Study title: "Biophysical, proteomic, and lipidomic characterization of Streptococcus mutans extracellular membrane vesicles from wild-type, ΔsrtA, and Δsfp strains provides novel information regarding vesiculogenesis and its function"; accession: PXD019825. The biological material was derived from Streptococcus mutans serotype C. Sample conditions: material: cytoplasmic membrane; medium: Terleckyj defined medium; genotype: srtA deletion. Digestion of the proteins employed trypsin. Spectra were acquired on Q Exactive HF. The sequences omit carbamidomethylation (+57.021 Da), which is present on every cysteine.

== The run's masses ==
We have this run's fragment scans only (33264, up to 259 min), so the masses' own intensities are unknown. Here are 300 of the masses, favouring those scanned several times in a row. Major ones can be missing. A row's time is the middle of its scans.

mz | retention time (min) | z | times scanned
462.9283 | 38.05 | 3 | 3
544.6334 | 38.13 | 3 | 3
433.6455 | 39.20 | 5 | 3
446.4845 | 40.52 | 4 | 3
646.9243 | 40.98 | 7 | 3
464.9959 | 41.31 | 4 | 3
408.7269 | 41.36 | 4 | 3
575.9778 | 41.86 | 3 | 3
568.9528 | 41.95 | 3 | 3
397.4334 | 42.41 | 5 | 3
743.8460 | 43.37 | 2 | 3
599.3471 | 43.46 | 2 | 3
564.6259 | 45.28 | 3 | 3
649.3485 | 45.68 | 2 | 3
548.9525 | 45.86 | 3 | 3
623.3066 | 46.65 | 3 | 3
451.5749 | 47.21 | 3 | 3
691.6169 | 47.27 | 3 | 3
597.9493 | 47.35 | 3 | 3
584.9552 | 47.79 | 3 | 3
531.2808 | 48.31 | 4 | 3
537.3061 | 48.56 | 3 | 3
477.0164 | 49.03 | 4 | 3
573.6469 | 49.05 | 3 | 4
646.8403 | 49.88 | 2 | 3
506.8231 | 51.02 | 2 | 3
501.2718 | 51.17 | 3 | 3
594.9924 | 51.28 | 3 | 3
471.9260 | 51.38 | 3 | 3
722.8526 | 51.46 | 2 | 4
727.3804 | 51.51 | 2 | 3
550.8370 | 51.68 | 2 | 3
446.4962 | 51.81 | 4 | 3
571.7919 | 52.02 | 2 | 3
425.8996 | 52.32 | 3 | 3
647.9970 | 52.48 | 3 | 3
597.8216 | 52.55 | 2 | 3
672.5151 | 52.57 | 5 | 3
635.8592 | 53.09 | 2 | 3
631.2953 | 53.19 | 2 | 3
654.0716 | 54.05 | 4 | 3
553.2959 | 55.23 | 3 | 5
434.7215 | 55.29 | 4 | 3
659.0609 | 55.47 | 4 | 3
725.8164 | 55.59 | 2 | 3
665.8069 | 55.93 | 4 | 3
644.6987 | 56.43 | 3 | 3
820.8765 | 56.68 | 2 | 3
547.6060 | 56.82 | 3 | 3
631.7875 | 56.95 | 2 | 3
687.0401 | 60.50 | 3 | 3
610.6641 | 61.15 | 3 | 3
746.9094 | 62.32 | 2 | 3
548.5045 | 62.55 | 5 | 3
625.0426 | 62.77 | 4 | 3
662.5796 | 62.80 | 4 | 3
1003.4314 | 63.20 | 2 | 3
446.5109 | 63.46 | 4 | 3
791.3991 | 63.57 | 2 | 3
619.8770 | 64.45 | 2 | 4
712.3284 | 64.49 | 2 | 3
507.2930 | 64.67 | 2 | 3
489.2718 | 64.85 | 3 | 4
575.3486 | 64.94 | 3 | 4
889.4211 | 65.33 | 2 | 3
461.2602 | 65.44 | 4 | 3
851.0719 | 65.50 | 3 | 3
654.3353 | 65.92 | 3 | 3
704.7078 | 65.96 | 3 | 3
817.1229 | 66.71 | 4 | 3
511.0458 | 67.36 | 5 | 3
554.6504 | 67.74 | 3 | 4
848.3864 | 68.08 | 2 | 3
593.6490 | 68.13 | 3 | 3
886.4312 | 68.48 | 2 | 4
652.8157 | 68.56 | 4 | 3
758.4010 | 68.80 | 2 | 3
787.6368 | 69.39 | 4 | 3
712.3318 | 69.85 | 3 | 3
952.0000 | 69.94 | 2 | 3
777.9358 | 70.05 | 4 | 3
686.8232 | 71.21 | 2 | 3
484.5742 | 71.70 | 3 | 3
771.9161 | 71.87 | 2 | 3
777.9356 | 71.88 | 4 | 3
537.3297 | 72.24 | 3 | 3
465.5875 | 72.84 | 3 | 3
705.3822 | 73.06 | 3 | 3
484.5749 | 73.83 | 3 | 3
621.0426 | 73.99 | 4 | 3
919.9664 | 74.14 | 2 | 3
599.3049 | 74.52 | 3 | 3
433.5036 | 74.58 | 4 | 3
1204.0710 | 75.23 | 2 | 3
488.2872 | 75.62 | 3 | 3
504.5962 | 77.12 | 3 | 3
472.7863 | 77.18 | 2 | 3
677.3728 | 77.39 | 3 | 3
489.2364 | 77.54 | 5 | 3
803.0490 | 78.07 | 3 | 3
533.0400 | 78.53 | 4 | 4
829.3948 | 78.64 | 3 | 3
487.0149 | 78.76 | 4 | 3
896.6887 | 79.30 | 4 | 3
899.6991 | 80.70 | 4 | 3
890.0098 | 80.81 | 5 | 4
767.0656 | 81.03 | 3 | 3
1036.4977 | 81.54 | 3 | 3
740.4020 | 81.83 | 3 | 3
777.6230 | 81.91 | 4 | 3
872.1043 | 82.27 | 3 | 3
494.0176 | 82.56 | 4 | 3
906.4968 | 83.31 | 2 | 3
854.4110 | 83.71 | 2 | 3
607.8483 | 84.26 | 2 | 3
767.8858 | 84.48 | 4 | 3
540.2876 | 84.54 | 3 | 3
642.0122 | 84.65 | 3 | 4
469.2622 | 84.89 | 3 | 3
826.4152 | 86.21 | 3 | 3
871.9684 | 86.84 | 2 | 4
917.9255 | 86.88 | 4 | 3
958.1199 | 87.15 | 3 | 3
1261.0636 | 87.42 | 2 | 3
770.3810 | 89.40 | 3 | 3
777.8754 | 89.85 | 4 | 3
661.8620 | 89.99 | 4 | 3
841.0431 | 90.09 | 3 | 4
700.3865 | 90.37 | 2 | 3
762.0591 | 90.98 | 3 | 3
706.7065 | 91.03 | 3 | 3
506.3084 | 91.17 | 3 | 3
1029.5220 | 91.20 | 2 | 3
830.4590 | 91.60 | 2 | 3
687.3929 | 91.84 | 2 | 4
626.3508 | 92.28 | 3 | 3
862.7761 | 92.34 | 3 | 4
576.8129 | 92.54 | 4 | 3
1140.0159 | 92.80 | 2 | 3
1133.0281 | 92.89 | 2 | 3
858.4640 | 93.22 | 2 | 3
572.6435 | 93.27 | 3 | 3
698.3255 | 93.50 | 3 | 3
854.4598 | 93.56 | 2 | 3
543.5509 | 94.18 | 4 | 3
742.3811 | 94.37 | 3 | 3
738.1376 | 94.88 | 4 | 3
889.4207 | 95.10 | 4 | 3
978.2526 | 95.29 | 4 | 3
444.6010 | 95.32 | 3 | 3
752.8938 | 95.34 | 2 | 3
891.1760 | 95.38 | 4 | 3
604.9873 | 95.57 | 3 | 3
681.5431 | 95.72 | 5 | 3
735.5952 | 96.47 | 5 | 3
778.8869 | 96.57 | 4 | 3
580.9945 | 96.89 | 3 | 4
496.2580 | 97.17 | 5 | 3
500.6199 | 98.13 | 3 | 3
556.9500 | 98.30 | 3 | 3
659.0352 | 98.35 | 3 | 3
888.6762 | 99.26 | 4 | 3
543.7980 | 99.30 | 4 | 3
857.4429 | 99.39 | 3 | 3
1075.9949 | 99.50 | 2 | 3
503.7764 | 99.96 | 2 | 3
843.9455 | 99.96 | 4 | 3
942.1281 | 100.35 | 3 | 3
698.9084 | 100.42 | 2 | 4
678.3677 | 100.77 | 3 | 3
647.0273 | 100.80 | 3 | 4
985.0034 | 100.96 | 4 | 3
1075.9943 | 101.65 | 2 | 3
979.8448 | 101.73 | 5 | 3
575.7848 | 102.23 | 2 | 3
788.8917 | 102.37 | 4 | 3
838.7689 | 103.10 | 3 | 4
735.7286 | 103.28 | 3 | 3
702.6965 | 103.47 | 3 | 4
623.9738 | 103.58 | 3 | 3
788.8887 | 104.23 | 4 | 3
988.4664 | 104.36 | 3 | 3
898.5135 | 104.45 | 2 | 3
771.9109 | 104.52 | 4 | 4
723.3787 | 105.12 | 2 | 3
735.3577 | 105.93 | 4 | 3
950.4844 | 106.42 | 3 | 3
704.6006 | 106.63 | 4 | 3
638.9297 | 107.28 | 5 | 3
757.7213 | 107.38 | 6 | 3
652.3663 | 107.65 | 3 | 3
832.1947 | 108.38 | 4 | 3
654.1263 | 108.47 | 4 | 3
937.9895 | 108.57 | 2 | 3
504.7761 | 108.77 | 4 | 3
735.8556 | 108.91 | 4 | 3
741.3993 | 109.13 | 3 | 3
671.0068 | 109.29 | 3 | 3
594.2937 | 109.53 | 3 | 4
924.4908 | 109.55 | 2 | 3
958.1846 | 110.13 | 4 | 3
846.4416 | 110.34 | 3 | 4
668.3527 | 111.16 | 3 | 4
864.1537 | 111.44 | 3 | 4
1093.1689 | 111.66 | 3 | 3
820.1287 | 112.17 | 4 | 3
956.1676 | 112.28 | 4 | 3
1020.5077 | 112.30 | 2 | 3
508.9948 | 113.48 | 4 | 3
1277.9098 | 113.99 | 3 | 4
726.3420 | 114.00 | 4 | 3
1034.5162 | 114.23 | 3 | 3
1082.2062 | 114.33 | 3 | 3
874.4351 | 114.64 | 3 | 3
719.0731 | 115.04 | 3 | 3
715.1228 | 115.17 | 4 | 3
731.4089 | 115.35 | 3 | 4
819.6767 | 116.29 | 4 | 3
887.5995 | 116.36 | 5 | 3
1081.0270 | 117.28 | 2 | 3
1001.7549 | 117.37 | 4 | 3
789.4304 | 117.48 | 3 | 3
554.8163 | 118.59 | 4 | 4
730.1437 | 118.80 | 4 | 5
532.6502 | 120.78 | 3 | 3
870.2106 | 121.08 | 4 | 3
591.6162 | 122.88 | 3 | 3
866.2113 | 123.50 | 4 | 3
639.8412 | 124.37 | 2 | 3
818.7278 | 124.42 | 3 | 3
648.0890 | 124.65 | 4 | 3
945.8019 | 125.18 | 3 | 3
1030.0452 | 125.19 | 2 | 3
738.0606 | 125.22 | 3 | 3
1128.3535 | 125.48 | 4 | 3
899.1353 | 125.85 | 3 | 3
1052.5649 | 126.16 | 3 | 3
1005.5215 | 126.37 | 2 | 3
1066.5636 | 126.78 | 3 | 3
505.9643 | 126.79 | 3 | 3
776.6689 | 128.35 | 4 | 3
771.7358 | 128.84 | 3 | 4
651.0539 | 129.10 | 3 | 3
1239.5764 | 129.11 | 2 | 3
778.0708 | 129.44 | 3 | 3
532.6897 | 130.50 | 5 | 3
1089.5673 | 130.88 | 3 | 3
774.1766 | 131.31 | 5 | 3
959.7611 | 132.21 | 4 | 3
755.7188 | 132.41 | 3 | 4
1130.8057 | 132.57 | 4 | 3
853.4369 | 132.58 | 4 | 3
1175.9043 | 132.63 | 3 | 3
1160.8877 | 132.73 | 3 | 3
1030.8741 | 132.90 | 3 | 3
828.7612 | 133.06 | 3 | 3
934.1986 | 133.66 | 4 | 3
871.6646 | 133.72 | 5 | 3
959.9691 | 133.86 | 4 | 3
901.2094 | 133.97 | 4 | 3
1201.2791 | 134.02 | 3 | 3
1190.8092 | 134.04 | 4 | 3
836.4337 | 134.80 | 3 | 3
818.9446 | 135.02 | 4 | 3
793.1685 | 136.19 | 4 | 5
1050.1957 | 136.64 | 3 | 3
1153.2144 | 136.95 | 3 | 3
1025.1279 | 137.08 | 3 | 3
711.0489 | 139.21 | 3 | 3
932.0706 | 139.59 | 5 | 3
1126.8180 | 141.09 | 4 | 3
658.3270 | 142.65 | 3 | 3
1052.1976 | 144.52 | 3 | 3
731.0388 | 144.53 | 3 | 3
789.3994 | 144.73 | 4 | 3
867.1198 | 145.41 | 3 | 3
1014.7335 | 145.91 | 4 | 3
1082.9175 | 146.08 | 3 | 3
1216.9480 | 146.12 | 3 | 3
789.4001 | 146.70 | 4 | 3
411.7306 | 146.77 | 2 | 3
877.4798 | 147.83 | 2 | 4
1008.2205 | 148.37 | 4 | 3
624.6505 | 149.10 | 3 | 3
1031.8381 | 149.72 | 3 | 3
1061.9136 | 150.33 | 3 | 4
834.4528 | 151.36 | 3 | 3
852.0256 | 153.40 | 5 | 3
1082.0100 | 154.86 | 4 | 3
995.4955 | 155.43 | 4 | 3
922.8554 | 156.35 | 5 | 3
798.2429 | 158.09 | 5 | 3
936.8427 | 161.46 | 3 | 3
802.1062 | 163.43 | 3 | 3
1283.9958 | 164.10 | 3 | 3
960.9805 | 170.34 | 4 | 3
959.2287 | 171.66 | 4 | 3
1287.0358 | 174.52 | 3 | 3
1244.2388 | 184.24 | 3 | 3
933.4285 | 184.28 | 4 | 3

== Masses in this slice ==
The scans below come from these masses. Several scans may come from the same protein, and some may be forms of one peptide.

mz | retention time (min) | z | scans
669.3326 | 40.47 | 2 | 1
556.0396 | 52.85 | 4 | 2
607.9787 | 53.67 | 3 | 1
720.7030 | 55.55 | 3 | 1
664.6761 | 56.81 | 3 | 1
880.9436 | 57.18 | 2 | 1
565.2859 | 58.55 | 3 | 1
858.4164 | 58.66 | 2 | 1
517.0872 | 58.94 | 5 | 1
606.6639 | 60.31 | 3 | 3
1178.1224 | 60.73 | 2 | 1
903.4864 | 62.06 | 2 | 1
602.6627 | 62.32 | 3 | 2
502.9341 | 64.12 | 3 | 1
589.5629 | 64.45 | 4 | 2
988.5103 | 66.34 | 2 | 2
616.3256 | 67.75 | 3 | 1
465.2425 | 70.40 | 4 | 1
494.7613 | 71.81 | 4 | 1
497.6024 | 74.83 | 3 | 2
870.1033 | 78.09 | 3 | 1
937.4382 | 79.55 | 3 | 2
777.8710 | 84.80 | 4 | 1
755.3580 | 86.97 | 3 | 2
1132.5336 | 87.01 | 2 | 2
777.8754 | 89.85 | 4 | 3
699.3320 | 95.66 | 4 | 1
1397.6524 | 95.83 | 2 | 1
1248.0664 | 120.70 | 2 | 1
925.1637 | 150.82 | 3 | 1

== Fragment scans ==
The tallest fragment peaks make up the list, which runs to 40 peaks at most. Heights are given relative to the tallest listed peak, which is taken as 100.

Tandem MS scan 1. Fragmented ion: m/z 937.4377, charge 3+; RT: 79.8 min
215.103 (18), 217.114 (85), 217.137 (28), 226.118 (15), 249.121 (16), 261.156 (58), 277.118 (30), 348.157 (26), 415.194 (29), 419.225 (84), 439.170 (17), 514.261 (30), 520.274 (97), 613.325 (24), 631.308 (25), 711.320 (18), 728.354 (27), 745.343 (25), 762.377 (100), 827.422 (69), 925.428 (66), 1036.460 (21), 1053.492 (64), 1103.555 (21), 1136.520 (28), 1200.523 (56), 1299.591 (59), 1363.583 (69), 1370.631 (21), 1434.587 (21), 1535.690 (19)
Possible sequences:
1. GNKDVVDVFEATTAYM[+15.9949]QYNQTGTNK | near certain
Protein: Oligopeptide ABC transporter, substrate-binding protein OppA (oppA, Q8DW25)
What each peak is: internal DV (215.10) | b5-NH3^2 (249.12) | y2 (261.16) | internal FE (277.12) | internal FEA (348.16) | b4 (415.19) | y4 (419.23) | b5 (514.26) | y5 (520.27) | b6 (613.33) | y6-NH3 (631.31) | b7-NH3 (711.32) | b7 (728.35) | y7-NH3 (745.34) | y7 (762.38) | b8 (827.42) | y8 (925.43) | y9-NH3 (1036.46) | y9 (1053.49) | b10 (1103.56) | y10 (1200.52) | y11-CH4SO (1299.59) | y11 (1363.58) | y12-CH4SO (1370.63) | y13 (1535.69)

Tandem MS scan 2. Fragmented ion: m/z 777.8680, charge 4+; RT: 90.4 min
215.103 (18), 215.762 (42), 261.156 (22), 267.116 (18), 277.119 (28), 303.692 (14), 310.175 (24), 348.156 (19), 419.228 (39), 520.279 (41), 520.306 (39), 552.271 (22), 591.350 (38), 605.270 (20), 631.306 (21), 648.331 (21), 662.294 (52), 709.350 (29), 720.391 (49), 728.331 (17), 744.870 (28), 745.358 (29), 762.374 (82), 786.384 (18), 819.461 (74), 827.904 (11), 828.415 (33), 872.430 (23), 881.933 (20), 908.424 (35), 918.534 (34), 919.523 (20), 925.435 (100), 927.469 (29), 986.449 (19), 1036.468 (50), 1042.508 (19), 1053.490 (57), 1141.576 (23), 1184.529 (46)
Possible sequences:
1. AN[+0.9840]KGNKDVVDVFEATTAYMQYNQTGTNK | toss-up
2. ANKGN[+0.9840]KDVVDVFEATTAYMQYNQTGTNK | toss-up
Positional isomers that this scan does not fully resolve.
Protein: Oligopeptide ABC transporter, substrate-binding protein OppA (oppA, Q8DW25)
What each peak is, assuming the first: internal DV (215.10) | y2 (261.16) | internal FE (277.12) | internal FEA (348.16) | y4 (419.23) | y5 (520.28) | y6-NH3 (631.31) | y6 (648.33) | b13^2 (709.35) | b14^2 (744.87) | y7-NH3 (745.36) | y7 (762.37) | b15-H2O^2 (786.38) | b8 (828.42) | b17-H2O^2 (872.43) | y8-NH3 (908.42) | y8 (925.44) | y9-NH3 (1036.47) | b10 (1042.51) | y9 (1053.49) | b11 (1141.58) | y10 (1184.53)

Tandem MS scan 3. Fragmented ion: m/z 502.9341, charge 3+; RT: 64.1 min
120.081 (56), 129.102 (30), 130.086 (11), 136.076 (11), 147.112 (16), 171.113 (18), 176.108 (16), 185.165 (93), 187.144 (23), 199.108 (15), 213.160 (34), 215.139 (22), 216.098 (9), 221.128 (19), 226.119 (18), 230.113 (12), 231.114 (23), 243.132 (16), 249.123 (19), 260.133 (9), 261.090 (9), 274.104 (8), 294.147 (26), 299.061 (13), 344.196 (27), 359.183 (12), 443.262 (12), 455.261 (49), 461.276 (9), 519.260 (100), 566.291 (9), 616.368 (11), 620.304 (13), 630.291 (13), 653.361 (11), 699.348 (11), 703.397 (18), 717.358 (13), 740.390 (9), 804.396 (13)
Possible sequences:
1. VIFTLESPTPQM[+15.9949]K | near certain
Protein: Oligopeptide ABC transporter, substrate-binding protein OppA (oppA, Q8DW25)
What each peak is: F immonium (120.08) | y1-H2O (129.10) | y1-NH3 (130.09) | y1 (147.11) | internal PT-CO (171.11) | a2 (185.17) | internal TL-CO (187.14) | internal PT (199.11) | b2 (213.16) | internal TL (215.14) | internal FT-CO (221.13) | internal PQ (226.12) | internal FT-H2O (231.11) | internal LE (243.13) | internal FT (249.12) | y4^2 (260.13) | y2 (294.15) | y6^2 (359.18) | b4-H2O (443.26) | y4-CH4SO (455.26) | b4 (461.28) | y4 (519.26) | y5 (620.30) | y6-CH4SO (653.36) | y6-H2O (699.35) | b6 (703.40) | y6 (717.36) | y7-CH4SO (740.39) | y7 (804.40)

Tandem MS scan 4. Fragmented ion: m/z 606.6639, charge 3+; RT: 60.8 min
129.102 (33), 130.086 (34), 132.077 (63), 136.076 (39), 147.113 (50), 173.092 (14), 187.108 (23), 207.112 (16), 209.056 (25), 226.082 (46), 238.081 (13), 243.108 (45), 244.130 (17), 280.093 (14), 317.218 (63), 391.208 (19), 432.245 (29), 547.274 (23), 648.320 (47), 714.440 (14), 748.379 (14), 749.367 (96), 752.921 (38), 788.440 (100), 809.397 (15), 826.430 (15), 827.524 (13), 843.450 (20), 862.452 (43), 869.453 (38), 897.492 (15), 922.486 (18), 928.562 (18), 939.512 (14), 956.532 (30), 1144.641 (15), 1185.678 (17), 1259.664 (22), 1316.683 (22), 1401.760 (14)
Possible sequences:
1. NQAYRPLLLTTDNGIK picked at isotope +1 | likely
Protein: Glucosyltransferase-I (gtfB, P08987) (or a close relative), if the peptide is right
What each peak is: y1-H2O (129.10) | y1-NH3 (130.09) | Y immonium (136.08) | y1 (147.11) | b2-NH3 (226.08) | b2 (243.11) | y3 (317.22) | internal AYR (391.21) | y7 (748.38) | b7 (843.45) | b8-NH3 (939.51) | b8 (956.53)

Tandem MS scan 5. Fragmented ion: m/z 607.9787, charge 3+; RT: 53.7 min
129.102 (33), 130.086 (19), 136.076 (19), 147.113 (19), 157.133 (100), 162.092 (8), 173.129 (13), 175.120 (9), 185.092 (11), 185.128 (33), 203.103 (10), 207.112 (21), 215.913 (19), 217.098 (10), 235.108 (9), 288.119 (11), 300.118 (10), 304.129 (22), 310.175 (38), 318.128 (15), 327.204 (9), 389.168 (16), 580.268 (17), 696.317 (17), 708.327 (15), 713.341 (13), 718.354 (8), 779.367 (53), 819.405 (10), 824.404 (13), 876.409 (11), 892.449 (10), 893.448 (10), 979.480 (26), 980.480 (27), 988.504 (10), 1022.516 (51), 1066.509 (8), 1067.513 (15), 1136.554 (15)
Possible sequences:
1. AITTDALNPTKAAEDYK | near certain
Protein: Oligopeptide ABC transporter, substrate-binding protein OppA (oppA, Q8DW25)
What each peak is: y1-H2O (129.10) | y1-NH3 (130.09) | Y immonium (136.08) | y1 (147.11) | a2 (157.13) | internal TT-H2O (185.09) | b2 (185.13) | internal TT (203.10) | internal TDA (288.12) | internal TTD-H2O (300.12) | y2 (310.18) | internal TTD (318.13) | internal PTK (327.20) | internal TTDA (389.17) | y6 (696.32) | y13^2 (718.35) | y15^2 (819.41) | y7 (824.40) | y9 (1022.52) | y10 (1136.55)

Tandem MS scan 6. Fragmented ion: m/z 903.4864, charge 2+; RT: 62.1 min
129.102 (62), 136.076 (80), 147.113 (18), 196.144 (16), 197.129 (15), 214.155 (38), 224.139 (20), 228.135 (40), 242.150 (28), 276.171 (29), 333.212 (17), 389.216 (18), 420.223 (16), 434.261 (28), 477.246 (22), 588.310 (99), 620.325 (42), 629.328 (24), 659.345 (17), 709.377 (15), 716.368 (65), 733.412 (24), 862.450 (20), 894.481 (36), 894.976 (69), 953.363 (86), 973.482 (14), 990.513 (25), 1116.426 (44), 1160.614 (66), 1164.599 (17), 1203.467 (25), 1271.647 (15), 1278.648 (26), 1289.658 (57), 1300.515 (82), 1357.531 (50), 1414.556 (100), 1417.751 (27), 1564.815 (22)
Possible sequences:
1. QLFKEGLQEIGETSVK | near certain
Protein: Oligopeptide ABC transporter, substrate-binding protein OppA (oppA, Q8DW25)
What each peak is: y1-H2O (129.10) | y1 (147.11) | a2 (214.16) | b2-H2O (224.14) | b2 (242.15) | internal FK (276.17) | y3 (333.21) | b3 (389.22) | y4 (434.26) | y6 (620.33) | b5-NH3 (629.33) | y13^2 (709.38) | y7 (733.41) | y8 (862.45) | prec-H2O^2 (894.48) | prec-NH3^2 (894.98) | y9-NH3 (973.48) | y9 (990.51) | y11 (1160.61) | y12-H2O (1271.65) | y12 (1289.66) | y13 (1417.75) | y14 (1564.82)

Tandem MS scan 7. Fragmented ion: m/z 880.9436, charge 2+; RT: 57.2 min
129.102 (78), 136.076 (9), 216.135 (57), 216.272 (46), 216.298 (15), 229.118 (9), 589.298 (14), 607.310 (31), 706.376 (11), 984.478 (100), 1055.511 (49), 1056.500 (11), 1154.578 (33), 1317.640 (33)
Possible sequences:
1. DLSKYVAPGYTYNAAK | very likely
Protein: Oligopeptide ABC transporter, substrate-binding protein OppA (oppA, Q8DW25)
What each peak is: y1-H2O (129.10) | Y immonium (136.08) | internal SK (216.14) | b2 (229.12) | b5-H2O (589.30) | b5 (607.31) | b6 (706.38) | y9 (984.48) | y10 (1055.51) | y11 (1154.58) | y12 (1317.64)

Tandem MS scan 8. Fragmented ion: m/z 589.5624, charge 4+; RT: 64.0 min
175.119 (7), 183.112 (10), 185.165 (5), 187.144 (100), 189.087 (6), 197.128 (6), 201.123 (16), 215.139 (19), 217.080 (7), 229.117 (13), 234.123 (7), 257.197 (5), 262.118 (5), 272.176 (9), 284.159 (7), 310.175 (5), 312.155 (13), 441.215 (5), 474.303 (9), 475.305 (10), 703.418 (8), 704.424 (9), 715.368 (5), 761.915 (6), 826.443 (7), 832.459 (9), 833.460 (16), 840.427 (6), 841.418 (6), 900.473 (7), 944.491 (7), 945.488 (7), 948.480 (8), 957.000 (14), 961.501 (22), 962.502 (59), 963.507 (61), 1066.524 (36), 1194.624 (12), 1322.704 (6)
Possible sequences:
1. IDTINFQ[+0.9840]TVKKPETAVQMYK | likely
2. IDTIN[+0.9840]FQTVKKPETAVQMYK | long shot
Positional isomers that this scan does not fully resolve.
Protein: Oligopeptide ABC transporter, substrate-binding protein OppA (oppA, Q8DW25)
What each peak is, assuming the first: a2 (201.12) | b2 (229.12) | y2 (310.18) | b3-H2O (312.16) | y3 (441.22) | y13^2 (761.92) | y14^2 (826.44) | y7 (840.43) | y16-NH3^2 (948.48) | y16^2 (957.00) | y9 (1066.52) | y10 (1194.62) | y11 (1322.70)

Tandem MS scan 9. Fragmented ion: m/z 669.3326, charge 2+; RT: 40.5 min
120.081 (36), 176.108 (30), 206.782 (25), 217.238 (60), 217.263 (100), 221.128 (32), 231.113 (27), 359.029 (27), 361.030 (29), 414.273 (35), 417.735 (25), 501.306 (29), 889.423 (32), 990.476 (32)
Possible sequences:
1. FTVTSDADSPVAK | very likely
Protein: Oligopeptide ABC transporter, substrate-binding protein OppA (oppA, Q8DW25)
What each peak is: F immonium (120.08) | a2 (221.13) | b2-H2O (231.11) | y4 (414.27) | y5 (501.31) | y9 (889.42) | y10 (990.48)

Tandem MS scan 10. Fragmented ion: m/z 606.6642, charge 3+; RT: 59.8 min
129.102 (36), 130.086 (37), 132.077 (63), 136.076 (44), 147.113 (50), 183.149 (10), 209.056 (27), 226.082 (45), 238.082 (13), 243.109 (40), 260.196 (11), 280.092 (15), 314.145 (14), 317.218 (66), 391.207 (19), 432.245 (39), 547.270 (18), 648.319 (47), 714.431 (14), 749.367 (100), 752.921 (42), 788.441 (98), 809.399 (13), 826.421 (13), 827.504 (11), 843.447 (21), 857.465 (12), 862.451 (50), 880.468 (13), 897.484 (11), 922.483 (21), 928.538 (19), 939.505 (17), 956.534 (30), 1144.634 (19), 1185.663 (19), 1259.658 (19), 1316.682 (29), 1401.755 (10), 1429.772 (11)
Possible sequences:
1. NQAYRPLLLTTDNGIK picked at isotope +1 | very likely
Protein: Glucosyltransferase-I (gtfB, P08987) (or a close relative)
What each peak is: y1-H2O (129.10) | y1-NH3 (130.09) | Y immonium (136.08) | y1 (147.11) | b2-NH3 (226.08) | b2 (243.11) | y2 (260.20) | b3 (314.15) | y3 (317.22) | internal AYR (391.21) | b7-NH3 (826.42) | b7 (843.45) | a8 (928.54) | b8-NH3 (939.51) | b8 (956.53)

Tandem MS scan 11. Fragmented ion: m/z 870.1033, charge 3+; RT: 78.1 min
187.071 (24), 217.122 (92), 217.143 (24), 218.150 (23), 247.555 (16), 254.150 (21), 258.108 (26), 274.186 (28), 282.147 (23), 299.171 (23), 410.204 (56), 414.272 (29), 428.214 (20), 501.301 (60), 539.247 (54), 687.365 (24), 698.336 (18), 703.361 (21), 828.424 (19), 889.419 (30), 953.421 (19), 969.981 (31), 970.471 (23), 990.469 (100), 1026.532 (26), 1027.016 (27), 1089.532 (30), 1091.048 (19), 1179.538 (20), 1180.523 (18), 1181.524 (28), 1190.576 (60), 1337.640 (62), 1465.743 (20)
Compared with scan 9, the neutral mass is about 1270.64 Da heavier. Recurring here: scan 9's y4, y5, y9 and y10.
Possible sequences:
1. EGLQEIGETSVKFTVTSDADSPVAK | near certain
Protein: Oligopeptide ABC transporter, substrate-binding protein OppA (oppA, Q8DW25)
What each peak is: b2 (187.07) | y2 (218.15) | internal QE (258.11) | b3-H2O (282.15) | internal GLQ (299.17) | b4-H2O (410.20) | y4 (414.27) | b4 (428.21) | y5 (501.30) | b5-H2O (539.25) | y7 (687.37) | y9 (889.42) | y19^2 (969.98) | y10 (990.47) | y20^2 (1026.53) | y11 (1089.53) | y21^2 (1091.05) | y12 (1190.58) | y13 (1337.64) | y14 (1465.74)

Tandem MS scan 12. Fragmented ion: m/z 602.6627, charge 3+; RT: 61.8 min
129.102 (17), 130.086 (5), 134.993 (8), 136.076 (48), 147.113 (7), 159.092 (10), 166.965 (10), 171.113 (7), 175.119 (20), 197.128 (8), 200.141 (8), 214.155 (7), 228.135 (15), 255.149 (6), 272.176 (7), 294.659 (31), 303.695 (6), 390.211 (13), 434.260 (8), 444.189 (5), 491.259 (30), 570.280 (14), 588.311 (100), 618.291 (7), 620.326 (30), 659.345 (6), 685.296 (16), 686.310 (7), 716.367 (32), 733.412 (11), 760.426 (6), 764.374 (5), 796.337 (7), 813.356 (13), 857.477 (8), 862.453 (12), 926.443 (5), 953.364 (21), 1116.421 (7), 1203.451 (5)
Same neutral mass as scan 6, in a different charge state and at about the same time. Recurring here: that scan's y1, y4, y6, y7 and y8.
Possible sequences:
1. QLFKEGLQEIGETSVK | very likely
Protein: Oligopeptide ABC transporter, substrate-binding protein OppA (oppA, Q8DW25)
What each peak is: y1-H2O (129.10) | y1-NH3 (130.09) | y1 (147.11) | a2 (214.16) | y4 (434.26) | y6 (620.33) | y7 (733.41) | y8 (862.45)

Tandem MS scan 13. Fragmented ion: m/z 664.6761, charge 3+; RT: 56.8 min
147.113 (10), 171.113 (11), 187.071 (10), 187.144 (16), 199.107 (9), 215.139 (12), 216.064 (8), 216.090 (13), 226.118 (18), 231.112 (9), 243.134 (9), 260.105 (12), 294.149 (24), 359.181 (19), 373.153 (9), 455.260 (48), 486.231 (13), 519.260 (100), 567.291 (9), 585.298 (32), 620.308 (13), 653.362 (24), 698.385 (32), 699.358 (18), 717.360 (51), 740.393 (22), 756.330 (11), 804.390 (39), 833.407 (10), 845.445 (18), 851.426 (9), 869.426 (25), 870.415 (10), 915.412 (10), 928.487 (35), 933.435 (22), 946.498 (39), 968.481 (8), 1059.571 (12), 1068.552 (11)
Relative to scan 3, this peptide measures about 485.23 Da heavier. Shared peaks include that scan's y1, y2, y4, y5, y6, y6^2 and y7. Shifted by that mass: scan 3's b2 to 698.39 (b7 here), b4 to 946.50 (b9 here).
Possible sequences:
1. ADGNKVIFTLESPTPQM[+15.9949]K | near certain
Protein: Oligopeptide ABC transporter, substrate-binding protein OppA (oppA, Q8DW25)
What each peak is: y1 (147.11) | internal PT-CO (171.11) | b2 (187.07) | internal TL-CO (187.14) | internal PT (199.11) | internal TL (215.14) | internal PQ (226.12) | internal LE (243.13) | y2 (294.15) | y6^2 (359.18) | internal PQM[+15.9949] (373.15) | y4-CH4SO (455.26) | b5 (486.23) | y4 (519.26) | b6-H2O (567.29) | b6 (585.30) | y5 (620.31) | y6-CH4SO (653.36) | b7 (698.39) | y6-H2O (699.36) | y6 (717.36) | y7-CH4SO (740.39) | y7 (804.39) | b8 (845.45) | y8-H2O (915.41) | b9-H2O (928.49) | y8 (933.44) | b9 (946.50) | b10 (1059.57)

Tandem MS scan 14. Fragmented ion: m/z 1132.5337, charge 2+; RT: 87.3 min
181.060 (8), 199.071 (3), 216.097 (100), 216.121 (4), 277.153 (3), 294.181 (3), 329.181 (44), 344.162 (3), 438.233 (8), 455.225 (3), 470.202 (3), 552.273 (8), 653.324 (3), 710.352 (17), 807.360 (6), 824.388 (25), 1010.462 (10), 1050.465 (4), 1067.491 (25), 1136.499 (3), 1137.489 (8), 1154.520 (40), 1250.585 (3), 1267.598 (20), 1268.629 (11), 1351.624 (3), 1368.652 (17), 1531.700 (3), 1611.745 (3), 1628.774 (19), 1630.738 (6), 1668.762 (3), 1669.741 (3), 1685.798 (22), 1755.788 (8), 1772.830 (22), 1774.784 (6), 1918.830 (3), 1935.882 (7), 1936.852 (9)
Possible sequences:
1. SQIYSGPYTLSGWNGTNGSFK | near certain
Protein: Oligopeptide ABC transporter, substrate-binding protein OppA (oppA, Q8DW25)
What each peak is: b2-NH3 (199.07) | b2 (216.10) | y2-NH3 (277.15) | y2 (294.18) | b3 (329.18) | y4 (438.23) | y5 (552.27) | y6 (653.32) | y7 (710.35) | y8-NH3 (807.36) | y8 (824.39) | y9 (1010.46) | y10-NH3 (1050.47) | y10 (1067.49) | y11-H2O (1136.50) | y11-NH3 (1137.49) | y11 (1154.52) | y12-NH3 (1250.59) | y12 (1267.60) | y13-NH3 (1351.62) | y13 (1368.65) | y14 (1531.70) | b15 (1611.75) | y15 (1628.77) | y16-NH3 (1668.76) | y16 (1685.80) | y17-NH3 (1755.79) | y17 (1772.83) | y18-NH3 (1918.83) | y18 (1935.88)

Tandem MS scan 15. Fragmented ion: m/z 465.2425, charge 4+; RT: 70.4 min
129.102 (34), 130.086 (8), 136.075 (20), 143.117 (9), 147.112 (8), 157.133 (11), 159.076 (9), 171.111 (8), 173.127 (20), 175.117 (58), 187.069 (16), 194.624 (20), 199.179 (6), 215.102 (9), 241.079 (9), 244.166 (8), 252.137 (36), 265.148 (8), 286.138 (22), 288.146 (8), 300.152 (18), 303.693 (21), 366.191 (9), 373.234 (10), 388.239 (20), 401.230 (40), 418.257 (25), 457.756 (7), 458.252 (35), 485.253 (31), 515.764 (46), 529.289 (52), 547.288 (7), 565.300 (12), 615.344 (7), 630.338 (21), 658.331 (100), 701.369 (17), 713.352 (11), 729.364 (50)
Possible sequences:
1. VAVVCTTGRGTAHMIER | very likely
Protein: PTS sugar transporter subunit IIA (IGS65_006305, A0AAX1K1E5)
What each peak is: a2 (143.12) | b2 (171.11) | y1 (175.12) | b5 (529.29) | b6 (630.34) | b7-H2O (713.35)

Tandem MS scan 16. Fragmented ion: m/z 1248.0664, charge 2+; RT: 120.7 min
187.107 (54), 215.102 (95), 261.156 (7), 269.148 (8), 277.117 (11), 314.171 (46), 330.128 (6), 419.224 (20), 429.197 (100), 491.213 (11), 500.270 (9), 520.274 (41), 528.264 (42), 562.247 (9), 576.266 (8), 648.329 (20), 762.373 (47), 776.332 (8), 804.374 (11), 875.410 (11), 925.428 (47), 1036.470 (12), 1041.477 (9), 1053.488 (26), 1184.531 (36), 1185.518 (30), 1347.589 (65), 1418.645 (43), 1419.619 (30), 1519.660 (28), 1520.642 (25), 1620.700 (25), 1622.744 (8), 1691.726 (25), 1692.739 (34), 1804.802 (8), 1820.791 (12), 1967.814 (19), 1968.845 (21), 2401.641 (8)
Against scan 1, the neutral mass is about 315.17 Da lighter. Shared peaks include that scan's y2, y4, y5, y7, y8 and y9.
Possible sequences:
1. DVVDVFEATTAYMQYNQTGTNK | very likely
Protein: Oligopeptide ABC transporter, substrate-binding protein OppA (oppA, Q8DW25)
What each peak is: a2 (187.11) | b2 (215.10) | y2 (261.16) | internal FE (277.12) | b3 (314.17) | y4 (419.22) | b4 (429.20) | internal DVFE (491.21) | a5 (500.27) | y5 (520.27) | b5 (528.26) | y6 (648.33) | y7 (762.37) | b7 (804.37) | b8 (875.41) | y8 (925.43) | y9-NH3 (1036.47) | y9 (1053.49) | y10 (1184.53) | y11 (1347.59) | y12 (1418.65) | y13 (1519.66) | y16 (1820.79)

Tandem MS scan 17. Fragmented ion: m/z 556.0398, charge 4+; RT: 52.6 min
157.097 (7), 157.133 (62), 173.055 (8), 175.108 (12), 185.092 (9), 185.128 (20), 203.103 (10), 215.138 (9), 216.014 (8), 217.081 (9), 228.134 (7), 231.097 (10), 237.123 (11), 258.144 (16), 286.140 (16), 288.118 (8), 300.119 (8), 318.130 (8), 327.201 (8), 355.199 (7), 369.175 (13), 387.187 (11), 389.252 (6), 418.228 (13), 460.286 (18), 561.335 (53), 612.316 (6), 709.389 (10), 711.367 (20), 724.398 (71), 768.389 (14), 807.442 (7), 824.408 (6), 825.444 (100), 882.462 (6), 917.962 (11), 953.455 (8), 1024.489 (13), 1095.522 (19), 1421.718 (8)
Relative to scan 5, the neutral mass is about 399.22 Da heavier. Shared peaks include that scan's b2. Shifted by that mass, divided by the ion's charge: that scan's y2 to 709.39 (y6 here), y6 to 1095.52 (y10 here), y9 to 1421.72 (y13 here), y13^2 to 917.96 (y17^2 here).
Possible sequences:
1. AITTDALNPTKAAEDYKAAEK | near certain
Protein: Oligopeptide ABC transporter, substrate-binding protein OppA (oppA, Q8DW25)
What each peak is: a2 (157.13) | b2 (185.13) | y2-H2O (258.14) | internal TDA (288.12) | internal TTD-H2O (300.12) | internal TTD (318.13) | internal PTK (327.20) | y6^2 (355.20) | y4 (418.23) | y11^2 (612.32) | y6 (709.39) | y13^2 (711.37) | y14^2 (768.39) | y7 (824.41) | y17^2 (917.96) | y8 (953.46) | y9 (1024.49) | y10 (1095.52) | y13 (1421.72)
Probably mixed in: DGLTYTATLR [z=2] - b2 (173.06) | b3 (286.14) | b4 (387.19) | y3 (389.25) | y4 (460.29) | y5 (561.34) | y6 (724.40) | y7 (825.44)

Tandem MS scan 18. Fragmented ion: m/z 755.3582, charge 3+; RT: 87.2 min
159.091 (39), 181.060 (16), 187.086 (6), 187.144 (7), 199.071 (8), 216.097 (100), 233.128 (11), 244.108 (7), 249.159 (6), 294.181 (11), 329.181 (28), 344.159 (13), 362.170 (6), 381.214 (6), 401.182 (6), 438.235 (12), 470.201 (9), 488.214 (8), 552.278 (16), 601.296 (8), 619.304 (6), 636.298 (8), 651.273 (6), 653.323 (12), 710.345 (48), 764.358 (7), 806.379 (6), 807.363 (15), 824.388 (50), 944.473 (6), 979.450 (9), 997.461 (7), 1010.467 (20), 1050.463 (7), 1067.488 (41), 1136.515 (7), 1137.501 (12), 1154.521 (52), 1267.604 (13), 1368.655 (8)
Same neutral mass as scan 14, at another charge and at about the same time. Shared peaks include scan 14's y6, y7, y8, y9, y10, y11, y12 and y13.
Possible sequences:
1. SQIYSGPYTLSGWNGTNGSFK | near certain
Protein: Oligopeptide ABC transporter, substrate-binding protein OppA (oppA, Q8DW25)
What each peak is: W immonium (159.09) | b2-NH3 (199.07) | b2 (216.10) | internal GW (244.11) | y2 (294.18) | b3 (329.18) | internal PYT-H2O (344.16) | internal PYT (362.17) | y3 (381.21) | y4 (438.24) | y5 (552.28) | internal PYTLSG (619.30) | b6 (636.30) | y6 (653.32) | y7 (710.35) | y8-H2O (806.38) | y8-NH3 (807.36) | y8 (824.39) | b9-H2O (979.45) | b9 (997.46) | y9 (1010.47) | y10-NH3 (1050.46) | y10 (1067.49) | y11-H2O (1136.52) | y11-NH3 (1137.50) | y11 (1154.52) | y12 (1267.60) | y13 (1368.66)

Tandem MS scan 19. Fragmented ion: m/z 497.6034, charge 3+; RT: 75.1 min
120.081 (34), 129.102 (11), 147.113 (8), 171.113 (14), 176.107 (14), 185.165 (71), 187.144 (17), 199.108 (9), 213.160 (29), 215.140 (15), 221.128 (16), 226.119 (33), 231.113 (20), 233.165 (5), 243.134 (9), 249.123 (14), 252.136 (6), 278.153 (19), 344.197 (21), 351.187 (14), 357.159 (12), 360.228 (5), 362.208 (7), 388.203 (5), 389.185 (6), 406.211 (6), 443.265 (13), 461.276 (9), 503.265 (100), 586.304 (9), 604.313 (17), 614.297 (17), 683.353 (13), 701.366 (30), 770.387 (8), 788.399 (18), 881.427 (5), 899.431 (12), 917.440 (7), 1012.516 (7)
Relative to scan 3, the neutral mass is about 15.99 Da lighter. Recurring here: that scan's b2, b4 and y1. Moved by the same mass, divided by the ion's charge: that scan's y2 to 278.15, y4 to 503.27, y4^2 to 252.14, y5 to 604.31, y6 to 701.37.
Possible sequences:
1. VIFTLESPTPQMK | near certain
Protein: Oligopeptide ABC transporter, substrate-binding protein OppA (oppA, Q8DW25)
What each peak is: F immonium (120.08) | y1-H2O (129.10) | y1 (147.11) | internal PT-CO (171.11) | a2 (185.17) | internal TL-CO (187.14) | internal PT (199.11) | b2 (213.16) | internal TL (215.14) | internal FT-CO (221.13) | internal PQ (226.12) | internal FT-H2O (231.11) | internal LE (243.13) | internal FT (249.12) | y4^2 (252.14) | y2 (278.15) | internal IFT-H2O (344.20) | y6^2 (351.19) | internal PQM (357.16) | b3 (360.23) | internal IFT (362.21) | y3-H2O (388.20) | y3-NH3 (389.19) | y3 (406.21) | b4-H2O (443.27) | b4 (461.28) | y4 (503.27) | y5-H2O (586.30) | y5 (604.31) | y6-H2O (683.35) | y6 (701.37) | y7-H2O (770.39) | y7 (788.40) | y8-H2O (899.43) | y8 (917.44) | y9-H2O (1012.52)

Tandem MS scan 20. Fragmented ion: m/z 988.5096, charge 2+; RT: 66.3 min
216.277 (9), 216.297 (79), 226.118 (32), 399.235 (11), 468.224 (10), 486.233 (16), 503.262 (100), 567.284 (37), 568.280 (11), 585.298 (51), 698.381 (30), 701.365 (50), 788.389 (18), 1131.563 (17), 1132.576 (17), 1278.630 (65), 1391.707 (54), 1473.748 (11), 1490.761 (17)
Against scan 13, the neutral mass is about 16.00 Da lighter. The peaks in common include that scan's b5, b6 and b7. Moved by the same mass: scan 13's y4 to 503.26, y6 to 701.37, y7 to 788.39.
Possible sequences:
1. ADGNKVIFTLESPTPQMK | very likely
Protein: Oligopeptide ABC transporter, substrate-binding protein OppA (oppA, Q8DW25)
What each peak is: internal PQ (226.12) | internal GNKV (399.24) | b5-H2O (468.22) | b5 (486.23) | y4 (503.26) | b6-H2O (567.28) | b6-NH3 (568.28) | b6 (585.30) | b7 (698.38) | y6 (701.37) | y7 (788.39) | y10 (1131.56) | y10 M+1 (1132.58) | y11 (1278.63) | y12 (1391.71) | b14 (1473.75) | y13 (1490.76)

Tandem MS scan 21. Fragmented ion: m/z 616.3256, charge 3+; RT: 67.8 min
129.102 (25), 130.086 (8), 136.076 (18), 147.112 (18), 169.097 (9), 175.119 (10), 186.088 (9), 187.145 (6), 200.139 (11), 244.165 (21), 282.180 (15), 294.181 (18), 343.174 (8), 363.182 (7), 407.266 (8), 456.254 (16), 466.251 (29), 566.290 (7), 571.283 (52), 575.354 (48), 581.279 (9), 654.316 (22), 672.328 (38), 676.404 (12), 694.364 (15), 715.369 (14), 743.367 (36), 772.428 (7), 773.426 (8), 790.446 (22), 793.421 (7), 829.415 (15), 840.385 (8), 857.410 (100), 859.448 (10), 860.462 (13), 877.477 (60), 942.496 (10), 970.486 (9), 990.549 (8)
Possible sequences:
1. RGELDTANISNTPALFK | near certain
Protein: Oligopeptide ABC transporter, substrate-binding protein OppA (oppA, Q8DW25)
What each peak is: y1-H2O (129.10) | y1-NH3 (130.09) | y1 (147.11) | internal PA (169.10) | internal AN (186.09) | internal PAL (282.18) | y2 (294.18) | b3 (343.17) | b7-H2O^2 (363.18) | y3 (407.27) | b4 (456.25) | b5 (571.28) | y5 (575.35) | b6-H2O (654.32) | b6 (672.33) | y6 (676.40) | a7 (715.37) | b7 (743.37) | y7-H2O (772.43) | y7-NH3 (773.43) | y7 (790.45) | a8 (829.42) | b8-NH3 (840.39) | b8 (857.41) | y8-NH3 (860.46) | y8 (877.48) | a9 (942.50) | b9 (970.49) | y9 (990.55)

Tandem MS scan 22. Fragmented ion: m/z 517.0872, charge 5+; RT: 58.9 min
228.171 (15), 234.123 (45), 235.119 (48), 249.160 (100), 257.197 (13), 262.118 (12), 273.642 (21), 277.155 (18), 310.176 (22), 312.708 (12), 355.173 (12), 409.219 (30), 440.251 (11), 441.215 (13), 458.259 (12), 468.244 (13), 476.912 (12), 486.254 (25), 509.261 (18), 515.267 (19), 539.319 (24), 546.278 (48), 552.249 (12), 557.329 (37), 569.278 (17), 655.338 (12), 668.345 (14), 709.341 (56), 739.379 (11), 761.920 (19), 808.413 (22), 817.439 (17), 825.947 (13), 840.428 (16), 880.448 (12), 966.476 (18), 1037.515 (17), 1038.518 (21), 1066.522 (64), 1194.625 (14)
Possible sequences:
1. VKIDTINFQTVKKPETAVQMYK | near certain
Protein: Oligopeptide ABC transporter, substrate-binding protein OppA (oppA, Q8DW25)
What each peak is: b2 (228.17) | y2 (310.18) | y3 (441.22) | internal KIDT (458.26) | b5-H2O (539.32) | y4-NH3 (552.25) | b5 (557.33) | y4 (569.28) | y5 (668.35) | y6 (739.38) | y13^2 (761.92) | y14-NH3^2 (817.44) | y14^2 (825.95) | y7 (840.43) | y9 (1066.52) | y10 (1194.63)
Probably mixed in: YIEDPHTAVASAVYHAYR [z=4] - b2 (277.16) | y3 (409.22) | y4 (546.28) | y5 (709.34) | y6 (808.41) | y8 (966.48) | y9 (1037.52)

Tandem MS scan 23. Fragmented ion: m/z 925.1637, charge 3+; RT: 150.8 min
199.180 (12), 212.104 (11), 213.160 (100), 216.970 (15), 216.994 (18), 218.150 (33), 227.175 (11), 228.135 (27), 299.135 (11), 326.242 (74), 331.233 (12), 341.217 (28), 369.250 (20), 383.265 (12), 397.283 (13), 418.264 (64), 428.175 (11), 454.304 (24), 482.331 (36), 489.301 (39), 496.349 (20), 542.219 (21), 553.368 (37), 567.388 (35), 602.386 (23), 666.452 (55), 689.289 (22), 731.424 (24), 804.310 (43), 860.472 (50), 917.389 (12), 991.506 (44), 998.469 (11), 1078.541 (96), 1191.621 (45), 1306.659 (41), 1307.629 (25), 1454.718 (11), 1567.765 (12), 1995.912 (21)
Possible sequences:
1. VILIGVALPNSENFDLSMEELASLAK | near certain
Protein: GTPase HflX (hflX, A0AAX1K311)
What each peak is: internal IL-CO (199.18) | internal PN (212.10) | b2 (213.16) | y2 (218.15) | internal IL (227.18) | internal GVA (228.14) | internal PNS (299.14) | b3 (326.24) | y3 (331.23) | internal IGVA (341.22) | internal LIGV (383.27) | internal ILIG (397.28) | y4 (418.26) | internal PNSE (428.18) | y5 (489.30) | b5 (496.35) | internal PNSEN (542.22) | y6 (602.39) | b7 (666.45) | internal PNSENF (689.29) | y7 (731.42) | y8 (860.47) | y9 (991.51) | y10 (1078.54) | y11 (1191.62) | y12 (1306.66) | y14 (1567.77)

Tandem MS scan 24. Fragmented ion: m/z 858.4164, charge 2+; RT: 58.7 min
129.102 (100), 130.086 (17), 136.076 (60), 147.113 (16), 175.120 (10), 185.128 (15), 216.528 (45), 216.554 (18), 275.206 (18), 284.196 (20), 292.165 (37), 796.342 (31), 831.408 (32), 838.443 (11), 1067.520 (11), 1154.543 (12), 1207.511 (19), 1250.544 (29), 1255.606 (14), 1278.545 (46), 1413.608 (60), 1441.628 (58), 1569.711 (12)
Possible sequences:
1. SSTGLNVDFTYAYKK and a sodium ion in place of a proton (+21.982 Da), position not fixed by the fragments | toss-up
2. KLM[+15.9949]HTETYEEYKK | long shot
Different peptides fit this precursor.
Protein: Oligopeptide ABC transporter, substrate-binding protein OppA (oppA, Q8DW25), if the peptide is right
What each peak is, assuming the first: y1-H2O (129.10) | y1-NH3 (130.09) | Y immonium (136.08) | y1 (147.11) | y2 (275.21) | internal YK (292.17) | b8 (796.34) | b11 (1207.51) | b12 (1278.55) | b13 (1441.63) | b14 (1569.71)

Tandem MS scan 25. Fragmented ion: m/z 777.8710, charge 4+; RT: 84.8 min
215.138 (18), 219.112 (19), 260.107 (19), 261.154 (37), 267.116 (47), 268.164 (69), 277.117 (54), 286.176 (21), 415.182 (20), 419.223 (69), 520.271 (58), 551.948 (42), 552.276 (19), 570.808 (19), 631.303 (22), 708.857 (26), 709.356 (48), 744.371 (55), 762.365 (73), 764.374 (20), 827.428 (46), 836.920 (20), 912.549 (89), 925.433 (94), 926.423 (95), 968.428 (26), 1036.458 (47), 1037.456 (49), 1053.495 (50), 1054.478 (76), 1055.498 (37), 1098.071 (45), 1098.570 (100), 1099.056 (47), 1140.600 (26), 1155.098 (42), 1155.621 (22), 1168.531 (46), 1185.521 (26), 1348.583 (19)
Against scan 16, this peptide measures about 613.34 Da heavier. Recurring here: scan 16's y2, y4, y5, y7 and y8.
Possible sequences:
1. ANKGNKDVVDVFEATTAYMQ[+0.9840]YNQTGTNK | likely
2. ANKGNKDVVDVFEATTAYMQYN[+0.9840]QTGTNK | long shot
3. ANKGNKDVVDVFEATTAYMQYNQ[+0.9840]TGTNK | long shot
Positional isomers that this scan does not fully resolve.
Protein: Oligopeptide ABC transporter, substrate-binding protein OppA (oppA, Q8DW25)
What each peak is, assuming the first: y2 (261.15) | internal FE (277.12) | y4 (419.22) | y5 (520.27) | b11^2 (570.81) | y6-NH3 (631.30) | b13^2 (708.86) | b14^2 (744.37) | y7 (762.37) | b8 (827.43) | b16-NH3^2 (836.92) | y8 (925.43) | y9-H2O (1036.46) | y9-NH3 (1037.46) | y9 (1054.48) | b11 (1140.60) | y10 (1185.52) | y11 (1348.58)

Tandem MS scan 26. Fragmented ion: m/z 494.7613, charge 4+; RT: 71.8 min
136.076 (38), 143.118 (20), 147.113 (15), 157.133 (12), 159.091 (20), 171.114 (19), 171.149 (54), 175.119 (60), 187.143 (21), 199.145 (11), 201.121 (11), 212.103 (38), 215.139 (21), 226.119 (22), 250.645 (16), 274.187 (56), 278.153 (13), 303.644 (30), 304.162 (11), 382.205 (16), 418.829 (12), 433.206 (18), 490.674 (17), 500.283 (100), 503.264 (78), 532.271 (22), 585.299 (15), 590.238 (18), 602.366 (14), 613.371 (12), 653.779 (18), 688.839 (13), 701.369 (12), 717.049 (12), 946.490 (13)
The same neutral mass as scan 20, at another charge, but 5 min later. Recurring here: that scan's b6, y4 and y6.
Possible sequences:
1. ADGNKVIFTLESPTPQMK | very likely
Protein: Oligopeptide ABC transporter, substrate-binding protein OppA (oppA, Q8DW25)
What each peak is: y1 (147.11) | y2 (278.15) | y4 (503.26) | b6 (585.30) | y6 (701.37) | b9 (946.49)

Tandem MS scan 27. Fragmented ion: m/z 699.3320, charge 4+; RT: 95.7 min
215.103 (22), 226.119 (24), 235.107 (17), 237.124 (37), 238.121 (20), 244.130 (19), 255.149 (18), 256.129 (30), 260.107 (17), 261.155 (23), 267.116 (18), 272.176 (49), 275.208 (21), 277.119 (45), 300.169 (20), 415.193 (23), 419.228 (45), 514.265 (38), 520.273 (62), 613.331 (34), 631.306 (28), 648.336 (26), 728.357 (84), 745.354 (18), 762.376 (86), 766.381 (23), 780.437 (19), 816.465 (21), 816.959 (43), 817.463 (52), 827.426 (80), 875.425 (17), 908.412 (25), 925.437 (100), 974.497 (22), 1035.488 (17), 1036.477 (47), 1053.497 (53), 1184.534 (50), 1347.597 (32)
Against scan 1, this peptide measures about 15.99 Da lighter. The peaks in common include scan 1's b7, b8, y2, y4, y5, y7, y8 and y9. Moved by the same mass: scan 1's y10 to 1184.53, y11 to 1347.60.
Possible sequences:
1. GNKDVVDVFEATTAYMQYNQTGTNK | near certain
Protein: Oligopeptide ABC transporter, substrate-binding protein OppA (oppA, Q8DW25)
What each peak is: internal DV (215.10) | internal AY (235.11) | y2-NH3 (244.13) | internal MQ (260.11) | y2 (261.16) | a3 (272.18) | internal FE (277.12) | b3 (300.17) | b4 (415.19) | y4 (419.23) | b5 (514.27) | y5 (520.27) | b6 (613.33) | y6-NH3 (631.31) | y6 (648.34) | b7 (728.36) | y7-NH3 (745.35) | y7 (762.38) | b8 (827.43) | y8-NH3 (908.41) | y8 (925.44) | b9 (974.50) | y9-H2O (1035.49) | y9-NH3 (1036.48) | y9 (1053.50) | y10 (1184.53) | y11 (1347.60)

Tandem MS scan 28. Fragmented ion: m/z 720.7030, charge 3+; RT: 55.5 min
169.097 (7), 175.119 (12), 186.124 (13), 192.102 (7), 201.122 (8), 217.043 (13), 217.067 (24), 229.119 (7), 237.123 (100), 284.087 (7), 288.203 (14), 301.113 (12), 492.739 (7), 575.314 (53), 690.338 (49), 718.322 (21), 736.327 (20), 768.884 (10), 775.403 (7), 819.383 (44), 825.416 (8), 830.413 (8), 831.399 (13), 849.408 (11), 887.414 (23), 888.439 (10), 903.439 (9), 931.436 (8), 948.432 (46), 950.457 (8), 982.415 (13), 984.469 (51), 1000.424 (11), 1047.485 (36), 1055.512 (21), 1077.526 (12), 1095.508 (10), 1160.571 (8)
Possible sequences:
1. VDGKDLSKYVAPGYTYNAAK | toss-up
Protein: Oligopeptide ABC transporter, substrate-binding protein OppA (oppA, Q8DW25), if the peptide is right
What each peak is: b4-NH3^2 (192.10) | y2-NH3 (201.12) | y9^2 (492.74) | y7 (830.41) | y8 (887.41) | y9 (984.47) | y10 (1055.51)
Probably mixed in: TYPVDHDATIVEEDGTEIR [z=3] - y1 (175.12) | y2 (288.20) | y6 (690.34) | b9 (1000.42) | y9 (1047.49) | y10 (1160.57)

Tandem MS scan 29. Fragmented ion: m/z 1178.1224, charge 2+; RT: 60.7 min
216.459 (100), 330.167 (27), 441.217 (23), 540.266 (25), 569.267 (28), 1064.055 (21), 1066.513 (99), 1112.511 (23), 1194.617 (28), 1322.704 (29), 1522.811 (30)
Possible sequences:
1. IDTINFQTVKKPETAVQMYK picked at isotope +1 | toss-up
2. IDTIN[+0.9840]FQTVKKPETAVQMYK | long shot
3. IDTINFQ[+0.9840]TVKKPETAVQMYK | long shot
A deamidated peptide is hard to tell from a heavier isotope of the unmodified one.
Protein: Oligopeptide ABC transporter, substrate-binding protein OppA (oppA, Q8DW25)
What each peak is, assuming the first: b3 (330.17) | y3 (441.22) | b5-NH3 (540.27) | y4 (569.27) | y9 (1066.51) | y10 (1194.62) | y11 (1322.70) | y13 (1522.81)

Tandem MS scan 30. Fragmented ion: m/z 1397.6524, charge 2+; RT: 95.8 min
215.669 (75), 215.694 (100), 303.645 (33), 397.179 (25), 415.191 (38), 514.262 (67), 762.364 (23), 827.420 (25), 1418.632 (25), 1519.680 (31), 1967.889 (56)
Same neutral mass as scan 27, at another charge and at about the same time. Shared peaks include that scan's b4, b5, b8 and y7.
Possible sequences:
1. GNKDVVDVFEATTAYMQYNQTGTNK | very likely
Protein: Oligopeptide ABC transporter, substrate-binding protein OppA (oppA, Q8DW25)
What each peak is: b4-H2O (397.18) | b4 (415.19) | b5 (514.26) | y7 (762.36) | b8 (827.42) | y12 (1418.63) | y13 (1519.68) | y17 (1967.89)

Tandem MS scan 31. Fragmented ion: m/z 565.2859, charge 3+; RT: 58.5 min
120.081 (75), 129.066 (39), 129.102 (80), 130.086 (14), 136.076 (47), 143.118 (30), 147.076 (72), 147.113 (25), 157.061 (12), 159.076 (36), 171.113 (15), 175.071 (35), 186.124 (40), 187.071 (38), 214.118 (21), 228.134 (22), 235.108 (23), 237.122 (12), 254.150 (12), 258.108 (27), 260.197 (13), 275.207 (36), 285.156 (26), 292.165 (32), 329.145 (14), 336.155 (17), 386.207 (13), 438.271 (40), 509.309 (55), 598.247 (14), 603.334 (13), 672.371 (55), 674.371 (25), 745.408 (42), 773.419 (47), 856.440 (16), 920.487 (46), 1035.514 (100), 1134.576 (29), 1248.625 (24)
Possible sequences:
1. SSTGLNVDFTYAYKK | near certain
Protein: Oligopeptide ABC transporter, substrate-binding protein OppA (oppA, Q8DW25)
What each peak is: F immonium (120.08) | y1-H2O (129.10) | y1-NH3 (130.09) | Y immonium (136.08) | internal GL-CO (143.12) | a2 (147.08) | y1 (147.11) | b2-H2O (157.06) | internal TG (159.08) | internal GL (171.11) | b2 (175.07) | internal NV-CO (186.12) | internal NV (214.12) | internal LN (228.13) | internal YA (235.11) | b3-H2O (258.11) | y2 (275.21) | internal GLN (285.16) | internal YK (292.17) | internal NVD (329.15) | internal TYA (336.16) | y3 (438.27) | y4 (509.31) | y5 (672.37) | y6 (773.42) | y7 (920.49) | y8 (1035.51) | y9 (1134.58) | y10 (1248.63)

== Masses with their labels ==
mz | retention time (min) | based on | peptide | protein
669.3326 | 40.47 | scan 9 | FTVTSDADSPVAK | oppA
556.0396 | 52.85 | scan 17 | AITTDALNPTKAAEDYKAAEK | oppA
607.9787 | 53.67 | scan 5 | AITTDALNPTKAAEDYK | oppA
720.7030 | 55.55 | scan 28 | VDGKDLSKYVAPGYTYNAAK (uncertain) | oppA, if the peptide is right
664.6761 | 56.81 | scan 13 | ADGNKVIFTLESPTPQM[+15.9949]K | oppA
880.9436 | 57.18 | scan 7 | DLSKYVAPGYTYNAAK | oppA
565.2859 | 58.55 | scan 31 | SSTGLNVDFTYAYKK | oppA
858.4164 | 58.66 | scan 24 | SSTGLNVDFTYAYKK + a sodium ion in place of a proton (+21.982 Da) (site open) (only a guess) | oppA, if the peptide is right
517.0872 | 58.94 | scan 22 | VKIDTINFQTVKKPETAVQMYK | oppA
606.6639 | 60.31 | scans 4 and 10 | NQAYRPLLLTTDNGIK picked at isotope +1 | gtfB (or a close relative)
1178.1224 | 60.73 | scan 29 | IDTINFQTVKKPETAVQMYK picked at isotope +1 (uncertain) | oppA
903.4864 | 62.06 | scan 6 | QLFKEGLQEIGETSVK | oppA
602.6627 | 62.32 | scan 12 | QLFKEGLQEIGETSVK | oppA
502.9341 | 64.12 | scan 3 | VIFTLESPTPQM[+15.9949]K | oppA
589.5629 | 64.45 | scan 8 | IDTINFQ[+0.9840]TVKKPETAVQMYK (site uncertain) | oppA
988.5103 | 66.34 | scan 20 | ADGNKVIFTLESPTPQMK | oppA
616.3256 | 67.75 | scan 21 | RGELDTANISNTPALFK | oppA
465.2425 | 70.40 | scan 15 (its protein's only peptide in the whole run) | VAVVCTTGRGTAHMIER | PTS sugar transporter subunit IIA (A0AAX1K1E5) (rests on one peptide)
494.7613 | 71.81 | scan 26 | ADGNKVIFTLESPTPQMK | oppA
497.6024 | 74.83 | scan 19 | VIFTLESPTPQMK | oppA
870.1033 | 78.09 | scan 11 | EGLQEIGETSVKFTVTSDADSPVAK | oppA
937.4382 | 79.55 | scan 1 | GNKDVVDVFEATTAYM[+15.9949]QYNQTGTNK | oppA
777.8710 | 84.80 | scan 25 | ANKGNKDVVDVFEATTAYMQ[+0.9840]YNQTGTNK (site uncertain) | oppA
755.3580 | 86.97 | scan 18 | SQIYSGPYTLSGWNGTNGSFK | oppA
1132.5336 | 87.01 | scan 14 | SQIYSGPYTLSGWNGTNGSFK | oppA
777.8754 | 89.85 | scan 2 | AN[+0.9840]KGNKDVVDVFEATTAYMQYNQTGTNK (site uncertain) | oppA
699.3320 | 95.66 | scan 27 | GNKDVVDVFEATTAYMQYNQTGTNK | oppA
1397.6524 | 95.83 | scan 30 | GNKDVVDVFEATTAYMQYNQTGTNK | oppA
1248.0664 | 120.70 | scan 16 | DVVDVFEATTAYMQYNQTGTNK | oppA
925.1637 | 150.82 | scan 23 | VILIGVALPNSENFDLSMEELASLAK | hflX

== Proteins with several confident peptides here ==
- Scans 1, 2, 3, 5, 6, 7, 8, 9, 11, 12, 13, 14, 16, 17, 18, 19, 20, 21, 22, 25, 26, 27, 29, 30 and 31: 16 peptides of Oligopeptide ABC transporter, substrate-binding protein OppA (oppA, Q8DW25). These scans cover residues 165-182, 211-231, 244-310, 357-372, 375-403, 485-505 and 535-549 of its 549 residues. Scans 24 and 28 may belong here too.